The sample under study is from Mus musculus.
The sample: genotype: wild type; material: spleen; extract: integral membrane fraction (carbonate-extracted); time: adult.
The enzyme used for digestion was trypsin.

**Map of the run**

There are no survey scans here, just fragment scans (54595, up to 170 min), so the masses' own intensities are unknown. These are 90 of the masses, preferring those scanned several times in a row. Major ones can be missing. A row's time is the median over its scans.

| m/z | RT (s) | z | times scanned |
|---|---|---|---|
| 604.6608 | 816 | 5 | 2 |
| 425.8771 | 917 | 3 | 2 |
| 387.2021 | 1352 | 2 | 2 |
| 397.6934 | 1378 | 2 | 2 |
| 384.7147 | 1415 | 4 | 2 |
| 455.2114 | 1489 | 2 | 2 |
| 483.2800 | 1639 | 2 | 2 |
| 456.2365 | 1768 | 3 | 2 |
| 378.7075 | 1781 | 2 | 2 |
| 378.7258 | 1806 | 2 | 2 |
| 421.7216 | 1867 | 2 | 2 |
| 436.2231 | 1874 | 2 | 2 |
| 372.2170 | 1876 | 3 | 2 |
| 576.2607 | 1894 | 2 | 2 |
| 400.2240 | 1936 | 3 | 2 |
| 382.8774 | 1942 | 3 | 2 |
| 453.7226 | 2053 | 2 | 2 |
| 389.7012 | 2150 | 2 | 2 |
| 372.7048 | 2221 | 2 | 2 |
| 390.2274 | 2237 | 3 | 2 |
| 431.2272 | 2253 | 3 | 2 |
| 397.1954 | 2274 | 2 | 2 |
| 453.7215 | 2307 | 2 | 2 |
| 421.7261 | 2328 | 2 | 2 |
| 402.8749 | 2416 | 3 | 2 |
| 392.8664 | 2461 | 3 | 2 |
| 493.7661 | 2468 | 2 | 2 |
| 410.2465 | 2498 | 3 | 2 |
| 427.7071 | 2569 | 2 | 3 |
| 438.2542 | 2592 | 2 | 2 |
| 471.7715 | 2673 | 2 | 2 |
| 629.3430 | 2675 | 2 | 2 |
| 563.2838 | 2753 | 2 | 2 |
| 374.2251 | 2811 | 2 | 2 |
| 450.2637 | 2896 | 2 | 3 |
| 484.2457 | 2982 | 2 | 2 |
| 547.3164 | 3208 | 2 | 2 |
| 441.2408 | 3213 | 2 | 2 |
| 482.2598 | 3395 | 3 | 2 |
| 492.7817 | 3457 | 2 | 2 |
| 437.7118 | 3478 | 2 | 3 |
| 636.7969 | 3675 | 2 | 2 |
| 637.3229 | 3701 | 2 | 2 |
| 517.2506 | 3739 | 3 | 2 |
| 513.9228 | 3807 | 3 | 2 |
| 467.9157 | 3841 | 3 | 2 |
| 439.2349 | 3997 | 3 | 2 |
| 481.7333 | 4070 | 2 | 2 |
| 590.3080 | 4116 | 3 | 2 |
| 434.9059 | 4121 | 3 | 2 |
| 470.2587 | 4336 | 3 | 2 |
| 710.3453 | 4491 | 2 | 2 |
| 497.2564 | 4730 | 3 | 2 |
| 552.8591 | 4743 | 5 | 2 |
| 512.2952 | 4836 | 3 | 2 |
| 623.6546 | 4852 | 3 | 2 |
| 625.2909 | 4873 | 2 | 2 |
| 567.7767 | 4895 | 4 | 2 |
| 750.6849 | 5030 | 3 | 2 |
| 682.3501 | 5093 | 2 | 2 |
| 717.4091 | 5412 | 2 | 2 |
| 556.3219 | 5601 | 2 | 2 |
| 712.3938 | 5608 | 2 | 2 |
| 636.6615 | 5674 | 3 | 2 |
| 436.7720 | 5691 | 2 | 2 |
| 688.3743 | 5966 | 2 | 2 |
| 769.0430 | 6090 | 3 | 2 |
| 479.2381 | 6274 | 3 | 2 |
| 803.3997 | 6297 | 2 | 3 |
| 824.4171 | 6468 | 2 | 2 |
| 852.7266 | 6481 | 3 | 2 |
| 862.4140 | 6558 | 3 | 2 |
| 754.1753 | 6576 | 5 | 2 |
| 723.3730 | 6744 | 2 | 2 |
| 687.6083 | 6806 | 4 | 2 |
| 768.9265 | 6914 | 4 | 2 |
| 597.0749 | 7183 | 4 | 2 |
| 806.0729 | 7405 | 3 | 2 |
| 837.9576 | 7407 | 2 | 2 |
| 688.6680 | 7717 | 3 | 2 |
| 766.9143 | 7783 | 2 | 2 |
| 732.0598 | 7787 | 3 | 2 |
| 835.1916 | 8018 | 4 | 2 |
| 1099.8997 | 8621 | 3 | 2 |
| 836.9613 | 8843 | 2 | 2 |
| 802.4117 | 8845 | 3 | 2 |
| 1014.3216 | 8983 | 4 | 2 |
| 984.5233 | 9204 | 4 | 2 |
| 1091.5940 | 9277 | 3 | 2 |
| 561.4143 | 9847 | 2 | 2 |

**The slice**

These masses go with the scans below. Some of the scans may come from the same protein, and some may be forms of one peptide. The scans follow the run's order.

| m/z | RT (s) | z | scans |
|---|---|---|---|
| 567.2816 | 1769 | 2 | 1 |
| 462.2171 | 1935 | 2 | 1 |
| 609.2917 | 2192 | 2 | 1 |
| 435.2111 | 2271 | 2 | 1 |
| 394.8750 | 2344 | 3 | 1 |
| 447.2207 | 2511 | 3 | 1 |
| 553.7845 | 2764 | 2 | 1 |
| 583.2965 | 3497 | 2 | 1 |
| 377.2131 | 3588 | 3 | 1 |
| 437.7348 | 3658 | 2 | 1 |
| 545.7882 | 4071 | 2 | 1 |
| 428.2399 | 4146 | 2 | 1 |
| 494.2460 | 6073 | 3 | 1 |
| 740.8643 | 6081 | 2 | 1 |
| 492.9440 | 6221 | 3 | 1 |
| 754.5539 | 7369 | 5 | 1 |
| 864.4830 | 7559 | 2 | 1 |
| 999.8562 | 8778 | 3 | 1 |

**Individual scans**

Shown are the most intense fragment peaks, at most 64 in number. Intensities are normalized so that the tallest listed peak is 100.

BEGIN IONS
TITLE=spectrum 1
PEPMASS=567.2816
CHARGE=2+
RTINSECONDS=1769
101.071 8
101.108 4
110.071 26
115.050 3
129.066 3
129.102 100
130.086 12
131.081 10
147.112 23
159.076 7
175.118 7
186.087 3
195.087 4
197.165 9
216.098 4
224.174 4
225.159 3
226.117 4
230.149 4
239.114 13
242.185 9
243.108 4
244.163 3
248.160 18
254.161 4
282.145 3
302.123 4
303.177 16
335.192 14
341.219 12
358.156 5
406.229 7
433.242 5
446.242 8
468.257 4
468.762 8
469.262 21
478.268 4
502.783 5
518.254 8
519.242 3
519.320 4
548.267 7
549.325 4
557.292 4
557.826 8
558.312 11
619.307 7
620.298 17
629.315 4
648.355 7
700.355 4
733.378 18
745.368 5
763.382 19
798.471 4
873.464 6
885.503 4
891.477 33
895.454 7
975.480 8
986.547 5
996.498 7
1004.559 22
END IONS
Matched peaks: 147.112 [y1], 248.160 [y2], 433.242 [y4], 548.267 [y5], 619.307 [y6], 895.454 [y8], 996.498 [y9], 239.114 [b2], 129.102 [y1-H2O], 130.086 [y1-NH3], 230.149 [y2-H2O], 101.071 [imm Q], 101.108 [imm K], 110.071 [imm H]
Suggested sequence: HTYLAN[+0.9840]GQTK (prob. 98%)
Source protein: Thioredoxin-interacting protein (Txnip, Q8BG60)

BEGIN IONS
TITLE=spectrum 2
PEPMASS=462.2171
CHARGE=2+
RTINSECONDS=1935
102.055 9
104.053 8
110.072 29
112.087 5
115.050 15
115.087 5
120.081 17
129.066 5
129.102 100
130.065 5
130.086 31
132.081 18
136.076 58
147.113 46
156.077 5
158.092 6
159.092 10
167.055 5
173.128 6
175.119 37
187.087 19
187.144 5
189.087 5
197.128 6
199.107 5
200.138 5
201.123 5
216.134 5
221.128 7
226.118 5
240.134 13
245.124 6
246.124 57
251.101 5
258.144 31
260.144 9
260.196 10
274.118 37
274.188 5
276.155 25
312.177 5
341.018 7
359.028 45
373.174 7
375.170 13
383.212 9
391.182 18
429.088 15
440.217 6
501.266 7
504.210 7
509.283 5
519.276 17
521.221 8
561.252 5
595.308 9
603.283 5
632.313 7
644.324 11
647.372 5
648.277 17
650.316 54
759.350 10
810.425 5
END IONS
Matched peaks: 147.113 [y1], 276.155 [y2], 391.182 [y3], 519.276 [y4], 260.144 [y4(2+)], 650.316 [y5], 274.118 [b2], 648.277 [b5], 129.102 [y1-H2O], 130.086 [y1-NH3], 258.144 [y2-H2O], 373.174 [y3-H2O], 501.266 [y4-H2O], 632.313 [y5-H2O], 246.124 [a2], 375.170 [int MKD], 504.210 [int MKDE], 561.252 [int WMKD], 102.055 [imm E], 104.053 [imm M], 159.092 [imm W]
Suggested sequence: SWMKDEK (prob. 99%)
Source protein: Aldehyde dehydrogenase family 3 member B1 (Aldh3b1, Q80VQ0)

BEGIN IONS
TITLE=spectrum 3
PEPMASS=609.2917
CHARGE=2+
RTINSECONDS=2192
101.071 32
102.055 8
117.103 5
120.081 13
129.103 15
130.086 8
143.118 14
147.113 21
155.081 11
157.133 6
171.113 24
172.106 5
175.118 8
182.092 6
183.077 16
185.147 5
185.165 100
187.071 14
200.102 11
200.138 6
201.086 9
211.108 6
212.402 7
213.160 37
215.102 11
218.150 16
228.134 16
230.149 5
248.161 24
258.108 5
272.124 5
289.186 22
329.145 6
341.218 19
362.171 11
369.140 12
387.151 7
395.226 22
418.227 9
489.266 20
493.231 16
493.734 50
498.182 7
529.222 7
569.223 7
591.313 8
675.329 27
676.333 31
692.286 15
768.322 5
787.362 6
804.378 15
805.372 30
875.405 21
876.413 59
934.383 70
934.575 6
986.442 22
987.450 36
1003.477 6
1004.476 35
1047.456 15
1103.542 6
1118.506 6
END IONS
Matched peaks: 175.118 [y1], 692.286 [y6], 934.383 [y9], 1047.456 [y10], 1118.506 [y11], 171.113 [b2], 341.218 [b4], 143.118 [a2], 101.071 [imm Q], 102.055 [imm E]
Suggested sequence: VAIGGQSDEGER (prob. 99%)
Source protein: Aldehyde dehydrogenase family 3 member B1 (Aldh3b1, Q80VQ0) (or a close relative)
Another precursor seems to contribute: IVQAEGEAEAAK/2 at m/z 608.31, with 147.113 [y1], 213.160 [b2], 218.150 [y2], 289.186 [y3], 418.227 [y4], 489.266 [y5], 675.329 [y7], 804.378 [y8], 875.405 [y9]

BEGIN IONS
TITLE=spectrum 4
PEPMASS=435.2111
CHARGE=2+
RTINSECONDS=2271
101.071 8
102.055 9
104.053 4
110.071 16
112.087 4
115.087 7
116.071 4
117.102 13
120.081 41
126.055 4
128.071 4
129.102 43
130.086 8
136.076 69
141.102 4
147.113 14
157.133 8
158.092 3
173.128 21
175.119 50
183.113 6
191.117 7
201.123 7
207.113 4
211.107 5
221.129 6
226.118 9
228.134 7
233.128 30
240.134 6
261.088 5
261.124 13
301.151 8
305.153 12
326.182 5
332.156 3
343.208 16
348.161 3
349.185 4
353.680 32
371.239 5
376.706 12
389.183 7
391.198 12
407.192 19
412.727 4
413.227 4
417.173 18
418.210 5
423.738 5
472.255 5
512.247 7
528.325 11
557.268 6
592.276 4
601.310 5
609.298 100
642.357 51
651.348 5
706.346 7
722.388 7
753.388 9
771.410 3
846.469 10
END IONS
Matched peaks: 175.119 [y1], 349.185 [y3], 512.247 [y4], 609.298 [y5], 305.153 [y5(2+)], 706.346 [y6], 353.680 [y6(2+)], 261.124 [b2], 158.092 [y1-NH3], 332.156 [y3-NH3], 592.276 [y5-NH3], 233.128 [a2], 112.087 [imm R-NH3], 136.076 [imm Y]
Suggested sequence: YPPYSSR (prob. 98%)
Source protein: Aldehyde dehydrogenase family 3 member B1 (Aldh3b1, Q80VQ0)

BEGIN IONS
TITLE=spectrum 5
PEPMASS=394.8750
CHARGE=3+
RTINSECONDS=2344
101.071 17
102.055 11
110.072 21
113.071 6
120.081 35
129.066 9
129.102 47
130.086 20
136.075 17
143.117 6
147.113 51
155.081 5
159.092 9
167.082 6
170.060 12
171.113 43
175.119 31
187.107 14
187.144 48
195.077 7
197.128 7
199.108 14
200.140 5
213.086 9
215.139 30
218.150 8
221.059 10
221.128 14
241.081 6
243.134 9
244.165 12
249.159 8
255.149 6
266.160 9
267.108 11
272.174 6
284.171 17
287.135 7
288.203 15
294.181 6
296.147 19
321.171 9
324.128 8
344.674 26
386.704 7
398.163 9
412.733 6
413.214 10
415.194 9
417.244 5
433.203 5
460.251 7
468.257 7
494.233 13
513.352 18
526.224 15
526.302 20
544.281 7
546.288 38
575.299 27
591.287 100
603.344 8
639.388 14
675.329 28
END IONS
Matched peaks: 147.113 [y1], 284.171 [y2], 413.214 [y3], 526.302 [y4], 639.388 [y5], 412.733 [y7(2+)], 129.102 [y1-H2O], 130.086 [y1-NH3], 266.160 [y2-H2O], 241.081 [b2-NH3], 398.163 [b4-H2O], 526.224 [b5-H2O], 101.071 [a1], 102.055 [imm E], 110.072 [imm H]
Suggested sequence: QETGQLLEHK (prob. 99%)
Source protein: Aldehyde dehydrogenase family 3 member B1 (Aldh3b1, Q80VQ0)

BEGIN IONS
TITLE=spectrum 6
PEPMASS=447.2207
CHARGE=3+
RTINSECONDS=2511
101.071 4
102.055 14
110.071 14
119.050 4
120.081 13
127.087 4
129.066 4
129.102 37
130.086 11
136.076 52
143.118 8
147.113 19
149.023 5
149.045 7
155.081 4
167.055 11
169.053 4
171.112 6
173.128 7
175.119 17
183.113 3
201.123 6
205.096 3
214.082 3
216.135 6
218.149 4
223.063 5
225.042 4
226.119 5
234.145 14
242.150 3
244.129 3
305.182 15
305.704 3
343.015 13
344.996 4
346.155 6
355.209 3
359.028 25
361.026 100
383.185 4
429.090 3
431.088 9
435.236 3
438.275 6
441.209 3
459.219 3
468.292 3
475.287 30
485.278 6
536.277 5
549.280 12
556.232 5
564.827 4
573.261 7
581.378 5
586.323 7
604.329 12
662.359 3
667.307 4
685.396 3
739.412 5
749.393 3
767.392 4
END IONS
Matched peaks: 147.113 [y1], 234.145 [y2], 305.182 [y3], 475.287 [y5], 604.329 [y6], 767.392 [y7], 244.129 [b2], 459.219 [b4], 573.261 [b5], 129.102 [y1-H2O], 130.086 [y1-NH3], 201.123 [y4-NH3(2+)], 586.323 [y6-H2O], 226.119 [b2-H2O], 556.232 [b5-NH3], 216.135 [a2], 242.150 [int GLA], 102.055 [imm E], 136.076 [imm Y]
Suggested sequence: DKNTNYEGLASK (prob. 99%)
Source protein: Diacylglycerol kinase epsilon (Dgke, Q9R1C6)

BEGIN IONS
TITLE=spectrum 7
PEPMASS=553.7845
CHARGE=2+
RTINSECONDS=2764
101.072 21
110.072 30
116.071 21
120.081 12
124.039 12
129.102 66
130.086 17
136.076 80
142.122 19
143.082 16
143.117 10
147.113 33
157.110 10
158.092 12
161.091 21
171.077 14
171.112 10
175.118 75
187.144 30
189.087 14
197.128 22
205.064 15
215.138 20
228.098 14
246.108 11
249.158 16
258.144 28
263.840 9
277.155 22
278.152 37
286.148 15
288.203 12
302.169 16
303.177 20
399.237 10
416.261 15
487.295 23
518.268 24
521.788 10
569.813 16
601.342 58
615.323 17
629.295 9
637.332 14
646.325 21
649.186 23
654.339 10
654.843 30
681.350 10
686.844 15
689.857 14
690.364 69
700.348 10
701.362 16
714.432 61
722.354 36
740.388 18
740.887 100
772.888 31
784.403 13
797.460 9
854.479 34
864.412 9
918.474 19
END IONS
Matched peaks: 175.118 [y1], 303.177 [y2], 416.261 [y3], 487.295 [y4], 601.342 [y5], 918.474 [y8], 189.087 [b2], 246.108 [b3], 157.110 [y1-H2O], 158.092 [y1-NH3], 286.148 [y2-NH3], 399.237 [y3-NH3], 797.460 [y7-CH4SO], 854.479 [y8-CH4SO], 171.077 [b2-H2O], 228.098 [b3-H2O], 740.388 [b8-CH4SO], 161.091 [a2], 521.788 [precursor-CH4SO(2+)], 101.072 [imm Q]
Suggested sequence: STGM[+15.9949]LNAIQR (prob. 99%)
Source protein: Transmembrane protein 168 (Tmem168, Q91VX9)

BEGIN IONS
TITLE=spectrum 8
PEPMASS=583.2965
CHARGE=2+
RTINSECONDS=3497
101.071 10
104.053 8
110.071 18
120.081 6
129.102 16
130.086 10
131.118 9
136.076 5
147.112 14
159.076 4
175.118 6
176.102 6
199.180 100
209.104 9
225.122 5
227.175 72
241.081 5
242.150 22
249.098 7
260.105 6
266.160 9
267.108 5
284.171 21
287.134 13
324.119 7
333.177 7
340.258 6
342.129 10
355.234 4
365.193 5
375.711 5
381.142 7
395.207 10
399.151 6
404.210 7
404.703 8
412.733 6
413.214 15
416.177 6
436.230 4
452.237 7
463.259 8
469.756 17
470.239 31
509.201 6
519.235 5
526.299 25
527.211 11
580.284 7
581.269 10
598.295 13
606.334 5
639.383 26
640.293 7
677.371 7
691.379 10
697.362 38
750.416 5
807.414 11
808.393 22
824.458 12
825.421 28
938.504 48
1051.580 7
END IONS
Compared with scan 5, the neutral mass is about 17.02 Da lighter. Shared peaks include scan 5's y1, y2, y3, y4, y5 and y7(2+).
Matched peaks: 147.112 [y1], 284.171 [y2], 413.214 [y3], 526.299 [y4], 639.383 [y5], 824.458 [y7], 412.733 [y7(2+)], 463.259 [y8(2+)], 241.081 [b2], 342.129 [b3], 399.151 [b4], 527.211 [b5], 640.293 [b6], 129.102 [y1-H2O], 130.086 [y1-NH3], 266.160 [y2-H2O], 395.207 [y3-H2O], 750.416 [y6-NH3], 375.711 [y6-NH3(2+)], 324.119 [b3-H2O], 381.142 [b4-H2O], 509.201 [b5-H2O], 287.134 [int TGQ], 355.234 [int QLL], 416.177 [int ETGQ], 101.071 [imm Q], 110.071 [imm H]
Suggested sequence: [-17.0265]-QETGQLLEHK (prob. 99%)
Source protein: Aldehyde dehydrogenase family 3 member B1 (Aldh3b1, Q80VQ0)

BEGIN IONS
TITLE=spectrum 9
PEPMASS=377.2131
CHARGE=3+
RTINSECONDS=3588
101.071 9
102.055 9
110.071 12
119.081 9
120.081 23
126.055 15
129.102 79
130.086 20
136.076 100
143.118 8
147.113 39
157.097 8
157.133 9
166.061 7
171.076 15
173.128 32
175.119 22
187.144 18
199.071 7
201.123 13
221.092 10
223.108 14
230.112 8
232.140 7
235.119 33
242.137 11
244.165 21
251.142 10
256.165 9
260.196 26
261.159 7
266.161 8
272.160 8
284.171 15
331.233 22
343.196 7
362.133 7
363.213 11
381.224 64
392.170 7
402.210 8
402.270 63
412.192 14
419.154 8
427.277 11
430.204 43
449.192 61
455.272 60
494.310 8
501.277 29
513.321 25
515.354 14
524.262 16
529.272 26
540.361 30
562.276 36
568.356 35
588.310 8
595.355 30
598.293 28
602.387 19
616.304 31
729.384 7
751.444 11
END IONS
Matched peaks: 175.119 [y1], 232.140 [y2], 392.170 [y3], 449.192 [y4], 562.276 [y5], 455.272 [b4], 568.356 [b5], 381.224 [b3-NH3], 427.277 [a4], 540.361 [a5], 101.071 [imm Q]
Suggested sequence: RLQGLLGC[+57.0215]GR (prob. 99%)
Source protein: Aldehyde dehydrogenase family 3 member B1 (Aldh3b1, Q80VQ0) (or a close relative)
Another precursor seems to contribute: ERSGVSLAALK/3 at m/z 377.56, with 147.113 [y1], 260.196 [y2], 331.233 [y3], 402.270 [y4], 430.204 [b4], 515.354 [y5], 529.272 [b5], 602.387 [y6], 616.304 [b6], 729.384 [b7]

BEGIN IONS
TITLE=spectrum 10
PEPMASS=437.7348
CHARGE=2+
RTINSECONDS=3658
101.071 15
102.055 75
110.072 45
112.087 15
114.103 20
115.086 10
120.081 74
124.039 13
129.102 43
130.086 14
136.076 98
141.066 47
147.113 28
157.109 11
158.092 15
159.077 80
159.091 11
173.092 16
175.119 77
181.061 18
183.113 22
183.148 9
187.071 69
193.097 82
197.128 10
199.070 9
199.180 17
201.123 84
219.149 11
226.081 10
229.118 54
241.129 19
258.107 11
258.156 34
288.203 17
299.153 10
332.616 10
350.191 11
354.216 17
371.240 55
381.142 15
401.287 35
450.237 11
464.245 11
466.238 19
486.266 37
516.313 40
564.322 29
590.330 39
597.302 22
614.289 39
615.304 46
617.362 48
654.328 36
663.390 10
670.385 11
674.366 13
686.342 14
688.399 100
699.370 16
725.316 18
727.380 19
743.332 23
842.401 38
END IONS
Matched peaks: 175.119 [y1], 288.203 [y2], 401.287 [y3], 516.313 [y4], 617.362 [y5], 688.399 [y6], 187.071 [b2], 258.107 [b3], 157.109 [y1-H2O], 158.092 [y1-NH3], 670.385 [y6-H2O], 159.077 [a2], 102.055 [imm E], 112.087 [imm R-NH3]
Suggested sequence: GEATDLLR (prob. 99%)
Source protein: Caveolae-associated protein 1 (Cavin1, O54724)

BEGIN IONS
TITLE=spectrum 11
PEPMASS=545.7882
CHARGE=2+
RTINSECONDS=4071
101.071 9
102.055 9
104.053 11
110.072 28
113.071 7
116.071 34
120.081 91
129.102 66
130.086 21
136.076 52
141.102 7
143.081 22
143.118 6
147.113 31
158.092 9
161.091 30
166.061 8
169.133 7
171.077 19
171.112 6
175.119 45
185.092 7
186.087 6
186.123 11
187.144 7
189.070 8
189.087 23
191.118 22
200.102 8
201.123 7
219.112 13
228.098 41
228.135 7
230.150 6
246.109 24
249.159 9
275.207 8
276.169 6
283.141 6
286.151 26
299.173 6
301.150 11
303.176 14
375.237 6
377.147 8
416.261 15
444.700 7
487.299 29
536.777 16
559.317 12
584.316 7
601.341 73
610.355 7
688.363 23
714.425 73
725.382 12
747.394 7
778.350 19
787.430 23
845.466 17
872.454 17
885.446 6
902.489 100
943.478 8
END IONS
Relative to scan 7, this peptide measures about 15.99 Da lighter. Shared peaks include that scan's b2, b3, y1, y2, y3, y4 and y5. Shifted by that mass: that scan's y8 to 902.489.
Matched peaks: 175.119 [y1], 303.176 [y2], 416.261 [y3], 487.299 [y4], 601.341 [y5], 714.425 [y6], 845.466 [y7], 902.489 [y8], 189.087 [b2], 246.109 [b3], 377.147 [b4], 158.092 [y1-NH3], 286.151 [y2-NH3], 584.316 [y5-NH3], 171.077 [b2-H2O], 228.098 [b3-H2O], 161.091 [a2], 536.777 [precursor-H2O(2+)], 186.087 [int NA], 189.070 [int GM], 228.135 [int LN], 299.173 [int LNA], 101.071 [imm Q], 104.053 [imm M]
Suggested sequence: STGMLNAIQR (prob. 99%)
Source protein: Transmembrane protein 168 (Tmem168, Q91VX9)

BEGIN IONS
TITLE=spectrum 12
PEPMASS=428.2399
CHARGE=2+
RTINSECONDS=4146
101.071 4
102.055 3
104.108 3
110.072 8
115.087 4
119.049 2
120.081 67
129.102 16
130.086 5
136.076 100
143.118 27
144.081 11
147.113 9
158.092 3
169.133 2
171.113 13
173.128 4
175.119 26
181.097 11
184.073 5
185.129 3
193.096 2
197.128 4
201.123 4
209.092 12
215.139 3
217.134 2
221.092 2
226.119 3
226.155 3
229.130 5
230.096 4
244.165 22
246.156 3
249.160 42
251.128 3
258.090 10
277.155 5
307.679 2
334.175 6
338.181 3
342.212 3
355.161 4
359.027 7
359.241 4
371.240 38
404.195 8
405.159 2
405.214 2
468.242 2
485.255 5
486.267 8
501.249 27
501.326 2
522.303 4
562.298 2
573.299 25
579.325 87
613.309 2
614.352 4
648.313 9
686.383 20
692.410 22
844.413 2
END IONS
Matched peaks: 175.119 [y1], 246.156 [y2], 359.241 [y3], 522.303 [y4], 579.325 [y5], 692.410 [y6], 277.155 [b2], 334.175 [b3], 158.092 [y1-NH3], 229.130 [y2-NH3], 342.212 [y3-NH3], 562.298 [y5-NH3], 249.160 [a2], 143.118 [int LG-CO], 171.113 [int LG], 185.129 [int LA], 193.096 [int GY-CO], 221.092 [int GY], 405.214 [int GYLA], 136.076 [imm Y]
Suggested sequence: YLGYLAR (prob. 99%)
Source protein: Transmembrane protein 168 (Tmem168, Q91VX9)

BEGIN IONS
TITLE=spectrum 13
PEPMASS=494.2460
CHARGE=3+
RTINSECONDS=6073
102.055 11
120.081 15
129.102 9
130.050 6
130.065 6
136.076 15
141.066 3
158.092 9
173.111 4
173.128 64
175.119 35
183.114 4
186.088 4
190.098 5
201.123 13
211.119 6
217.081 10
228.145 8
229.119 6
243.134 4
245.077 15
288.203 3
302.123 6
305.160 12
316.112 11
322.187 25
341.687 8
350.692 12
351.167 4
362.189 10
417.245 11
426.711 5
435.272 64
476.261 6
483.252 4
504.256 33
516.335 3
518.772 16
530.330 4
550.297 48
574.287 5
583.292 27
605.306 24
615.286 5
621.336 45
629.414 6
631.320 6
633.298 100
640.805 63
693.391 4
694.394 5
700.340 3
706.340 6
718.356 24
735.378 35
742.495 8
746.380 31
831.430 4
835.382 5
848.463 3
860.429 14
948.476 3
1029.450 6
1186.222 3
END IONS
Matched peaks: 175.119 [y1], 362.189 [y5(2+)], 426.711 [y6(2+)], 483.252 [y7(2+)], 518.772 [y8(2+)], 583.292 [y9(2+)], 640.805 [y10(2+)], 201.123 [b2], 158.092 [y1-NH3], 706.340 [y5-NH3], 835.382 [y6-NH3], 948.476 [y7-NH3], 574.287 [y9-H2O(2+)], 183.114 [b2-H2O], 173.128 [a2], 316.112 [int DEA], 102.055 [imm E], 120.081 [imm F]
Suggested sequence: SLDEAIEFMNRR (prob. 99%)
Source protein: Aldehyde dehydrogenase family 3 member B1 (Aldh3b1, Q80VQ0)

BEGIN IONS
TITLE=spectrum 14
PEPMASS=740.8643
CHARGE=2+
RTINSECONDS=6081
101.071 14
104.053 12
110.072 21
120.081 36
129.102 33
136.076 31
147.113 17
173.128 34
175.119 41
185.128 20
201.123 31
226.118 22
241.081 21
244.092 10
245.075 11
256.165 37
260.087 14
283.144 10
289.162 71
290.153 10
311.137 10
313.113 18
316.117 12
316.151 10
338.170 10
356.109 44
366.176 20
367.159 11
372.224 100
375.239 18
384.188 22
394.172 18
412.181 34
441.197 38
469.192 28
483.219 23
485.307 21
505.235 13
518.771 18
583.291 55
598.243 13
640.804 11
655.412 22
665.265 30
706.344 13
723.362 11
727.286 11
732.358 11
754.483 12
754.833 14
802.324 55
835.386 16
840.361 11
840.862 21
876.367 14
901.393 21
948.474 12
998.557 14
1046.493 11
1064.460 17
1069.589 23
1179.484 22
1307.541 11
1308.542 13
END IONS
The same neutral mass as scan 13, at another charge and at about the same time. Shared peaks include that scan's b2, y1, y8(2+), y9(2+) and y10(2+).
Matched peaks: 175.119 [y1], 723.362 [y5], 518.771 [y8(2+)], 583.291 [y9(2+)], 640.804 [y10(2+)], 201.123 [b2], 316.151 [b3], 706.344 [y5-NH3], 835.386 [y6-NH3], 948.474 [y7-NH3], 173.128 [a2], 732.358 [precursor-NH3(2+)], 104.053 [imm M], 120.081 [imm F]
Suggested sequence: SLDEAIEFMNRR (prob. 90%)
Source protein: Aldehyde dehydrogenase family 3 member B1 (Aldh3b1, Q80VQ0)

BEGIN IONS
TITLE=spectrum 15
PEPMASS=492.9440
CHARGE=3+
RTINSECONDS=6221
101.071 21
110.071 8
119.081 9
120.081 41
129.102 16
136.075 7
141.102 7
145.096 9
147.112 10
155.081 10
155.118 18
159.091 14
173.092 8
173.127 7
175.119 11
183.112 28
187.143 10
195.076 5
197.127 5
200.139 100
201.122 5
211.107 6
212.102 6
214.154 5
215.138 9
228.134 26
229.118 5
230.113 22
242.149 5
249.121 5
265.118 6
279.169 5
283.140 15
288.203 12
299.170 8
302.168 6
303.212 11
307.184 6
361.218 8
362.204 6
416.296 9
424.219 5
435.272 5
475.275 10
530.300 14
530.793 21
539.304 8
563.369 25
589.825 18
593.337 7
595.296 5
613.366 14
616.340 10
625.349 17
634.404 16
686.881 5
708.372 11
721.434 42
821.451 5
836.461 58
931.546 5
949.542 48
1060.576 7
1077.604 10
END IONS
Matched peaks: 147.112 [y1], 303.212 [y2], 416.296 [y3], 563.369 [y4], 634.404 [y5], 721.434 [y6], 361.218 [y6(2+)], 836.461 [y7], 949.542 [y8], 475.275 [y8(2+)], 1077.604 [y9], 539.304 [y9(2+)], 589.825 [y10(2+)], 625.349 [y11(2+)], 228.134 [b2], 299.170 [b3], 129.102 [y1-H2O], 931.546 [y8-H2O], 1060.576 [y9-NH3], 530.300 [y9-H2O(2+)], 530.793 [y9-NH3(2+)], 616.340 [y11-H2O(2+)], 211.107 [b2-NH3], 200.139 [a2], 145.096 [int AT-CO], 155.081 [int AT-H2O], 173.092 [int AT], 201.122 [int LD-CO], 212.102 [int TQ-H2O], 214.154 [int QL-CO], 229.118 [int LD], 230.113 [int TQ], 242.149 [int QL], 101.071 [imm Q], 120.081 [imm F]
Suggested sequence: NLATQLDSAFIRK (prob. 99%)
Source protein: Aldehyde dehydrogenase family 3 member B1 (Aldh3b1, Q80VQ0)

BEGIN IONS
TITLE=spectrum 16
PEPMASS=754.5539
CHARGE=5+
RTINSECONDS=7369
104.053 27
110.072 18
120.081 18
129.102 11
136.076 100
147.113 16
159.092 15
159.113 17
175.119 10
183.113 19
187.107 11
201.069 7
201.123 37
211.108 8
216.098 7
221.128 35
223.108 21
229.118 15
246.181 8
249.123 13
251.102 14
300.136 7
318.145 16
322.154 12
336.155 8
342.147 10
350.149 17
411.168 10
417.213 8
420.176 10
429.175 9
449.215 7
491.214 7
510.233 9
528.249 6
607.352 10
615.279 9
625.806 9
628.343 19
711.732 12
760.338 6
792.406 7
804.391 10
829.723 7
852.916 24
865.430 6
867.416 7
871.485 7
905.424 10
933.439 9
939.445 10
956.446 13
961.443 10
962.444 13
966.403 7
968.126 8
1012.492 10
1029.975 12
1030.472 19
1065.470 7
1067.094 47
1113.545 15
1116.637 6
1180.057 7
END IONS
Matched peaks: 147.113 [y1], 246.181 [y2], 865.430 [y7], 1012.492 [y8], 1113.545 [y9], 625.806 [y10(2+)], 804.391 [y13(2+)], 852.916 [y14(2+)], 961.443 [y16(2+)], 1029.975 [y17(2+)], 829.723 [y20(3+)], 867.416 [y21(3+)], 905.424 [y22(3+)], 968.126 [y24(3+)], 229.118 [b2], 129.102 [y1-H2O], 211.108 [b2-H2O], 342.147 [b3-H2O], 528.249 [b5-H2O], 615.279 [b6-H2O], 201.123 [a2], 159.113 [int SV-CO], 187.107 [int SV], 216.098 [int TN], 221.128 [int TF-CO], 223.108 [int SY-CO], 249.123 [int TF], 251.102 [int SY], 491.214 [int EPTY], 104.053 [imm M], 110.072 [imm H], 120.081 [imm F], 136.076 [imm Y], 159.092 [imm W], 1030.472 [y17(2+) 13C]
Suggested sequence: EVMSVSYASTNLEWLHGC[+57.0215]PPPYHTFEEPTYVK (prob. 99%)
Source protein: Cytochrome c oxidase subunit 1 (Mtco1, P00397)

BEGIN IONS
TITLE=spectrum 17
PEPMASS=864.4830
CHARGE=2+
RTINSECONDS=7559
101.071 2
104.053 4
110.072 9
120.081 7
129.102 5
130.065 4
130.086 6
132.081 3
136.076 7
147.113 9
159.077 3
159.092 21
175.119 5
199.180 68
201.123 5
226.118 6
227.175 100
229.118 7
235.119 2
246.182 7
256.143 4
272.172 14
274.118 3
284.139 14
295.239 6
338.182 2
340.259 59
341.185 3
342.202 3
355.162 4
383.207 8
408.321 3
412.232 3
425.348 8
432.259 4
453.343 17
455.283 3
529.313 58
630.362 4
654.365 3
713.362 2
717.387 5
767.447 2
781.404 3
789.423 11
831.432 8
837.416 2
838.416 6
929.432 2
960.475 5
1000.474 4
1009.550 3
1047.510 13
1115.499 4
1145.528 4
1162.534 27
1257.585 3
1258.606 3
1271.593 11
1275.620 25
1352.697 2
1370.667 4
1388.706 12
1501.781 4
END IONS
Matched peaks: 147.113 [y1], 246.182 [y2], 432.259 [y3], 529.313 [y4], 630.362 [y5], 717.387 [y6], 831.432 [y7], 960.475 [y8], 1047.510 [y9], 1162.534 [y10], 1275.620 [y11], 1388.706 [y12], 1501.781 [y13], 227.175 [b2], 340.259 [b3], 453.343 [b4], 129.102 [y1-H2O], 130.086 [y1-NH3], 1258.606 [y11-NH3], 199.180 [a2], 425.348 [a4], 201.123 [int LD-CO], 229.118 [int LD], 256.143 [int PW-CO], 284.139 [int PW], 342.202 [int ILD], 383.207 [int PWV], 455.283 [int IILD], 159.092 [imm W]
Suggested sequence: LIIILDSENSTPWVK (prob. 99%)
Source protein: Transmembrane protein 168 (Tmem168, Q91VX9)

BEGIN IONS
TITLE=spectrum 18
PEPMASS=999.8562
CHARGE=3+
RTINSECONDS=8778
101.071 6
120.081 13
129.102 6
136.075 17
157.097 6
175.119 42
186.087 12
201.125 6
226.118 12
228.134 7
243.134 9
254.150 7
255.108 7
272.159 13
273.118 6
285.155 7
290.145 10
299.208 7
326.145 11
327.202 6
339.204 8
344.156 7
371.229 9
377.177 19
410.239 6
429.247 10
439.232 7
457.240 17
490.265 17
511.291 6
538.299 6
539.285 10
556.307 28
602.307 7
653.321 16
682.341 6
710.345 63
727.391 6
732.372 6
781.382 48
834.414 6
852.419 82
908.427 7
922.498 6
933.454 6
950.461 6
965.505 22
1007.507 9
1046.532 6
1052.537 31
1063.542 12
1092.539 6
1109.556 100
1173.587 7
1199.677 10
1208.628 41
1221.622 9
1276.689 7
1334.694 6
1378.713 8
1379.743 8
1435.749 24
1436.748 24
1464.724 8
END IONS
Matched peaks: 175.119 [y1], 290.145 [y2], 377.177 [y3], 490.265 [y4], 653.321 [y5], 710.345 [y6], 781.382 [y7], 852.419 [y8], 965.505 [y9], 1052.537 [y10], 1109.556 [y11], 1208.628 [y12], 1435.749 [y15], 186.087 [b2], 273.118 [b3], 344.156 [b4], 457.240 [b5], 556.307 [b6], 950.461 [b10], 1063.542 [b11], 1221.622 [b13], 1334.694 [b14], 834.414 [y8-H2O], 1092.539 [y11-NH3], 255.108 [b3-H2O], 326.145 [b4-H2O], 439.232 [b5-H2O], 538.299 [b6-H2O], 539.285 [b6-NH3], 429.247 [a5], 129.102 [int VG-CO], 157.097 [int VG], 201.125 [int IS], 228.134 [int GGL], 243.134 [int LE], 254.150 [int SAL-H2O], 272.159 [int SAL], 327.202 [int VGGL], 371.229 [int SALV], 101.071 [imm Q], 136.075 [imm Y], 1436.748 [y15 13C]
Suggested sequence: GQSALVGSSYISALEVGGLVGSIAAGYLSDR (prob. 99%)
Source protein: Solute carrier family 37 (glucose-6-phosphate transporter), member 4 (Slc37a4, A0A1L1SUI3)

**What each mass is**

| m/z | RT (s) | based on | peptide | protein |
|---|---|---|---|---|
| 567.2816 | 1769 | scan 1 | HTYLAN[+0.9840]GQTK | Txnip |
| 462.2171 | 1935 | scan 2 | SWMKDEK | Aldh3b1 |
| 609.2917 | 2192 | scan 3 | VAIGGQSDEGER | Aldh3b1 (or a close relative) |
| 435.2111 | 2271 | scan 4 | YPPYSSR | Aldh3b1 |
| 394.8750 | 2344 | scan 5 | QETGQLLEHK | Aldh3b1 |
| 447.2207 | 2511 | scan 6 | DKNTNYEGLASK | Dgke |
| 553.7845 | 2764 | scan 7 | STGM[+15.9949]LNAIQR | Tmem168 |
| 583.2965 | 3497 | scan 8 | [-17.0265]-QETGQLLEHK | Aldh3b1 |
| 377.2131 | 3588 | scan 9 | RLQGLLGC[+57.0215]GR | Aldh3b1 (or a close relative) |
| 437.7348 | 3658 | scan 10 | GEATDLLR | Cavin1 |
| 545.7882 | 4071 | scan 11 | STGMLNAIQR | Tmem168 |
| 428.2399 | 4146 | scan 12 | YLGYLAR | Tmem168 |
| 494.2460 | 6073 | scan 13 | SLDEAIEFMNRR | Aldh3b1 |
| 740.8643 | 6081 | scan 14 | SLDEAIEFMNRR | Aldh3b1 |
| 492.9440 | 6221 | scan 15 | NLATQLDSAFIRK | Aldh3b1 |
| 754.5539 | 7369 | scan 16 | EVMSVSYASTNLEWLHGC[+57.0215]PPPYHTFEEPTYVK | Mtco1 |
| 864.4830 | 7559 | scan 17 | LIIILDSENSTPWVK | Tmem168 |
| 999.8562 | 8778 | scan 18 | GQSALVGSSYISALEVGGLVGSIAAGYLSDR | Slc37a4 |

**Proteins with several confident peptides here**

- Scans 2, 3, 4, 5, 8, 9, 13, 14 and 15: 7 peptides of Aldehyde dehydrogenase family 3 member B1 (Aldh3b1, Q80VQ0). These scans cover residues 80-86, 90-102, 171-180, 293-314, 347-358 and 443-449 of its 468 residues. 2 of the peptides could also come from a close relative.
- Scans 7, 11, 12 and 17: 3 peptides of Transmembrane protein 168 (Tmem168, Q91VX9). These scans cover residues 35-41, 444-453 and 540-554 of its 697 residues.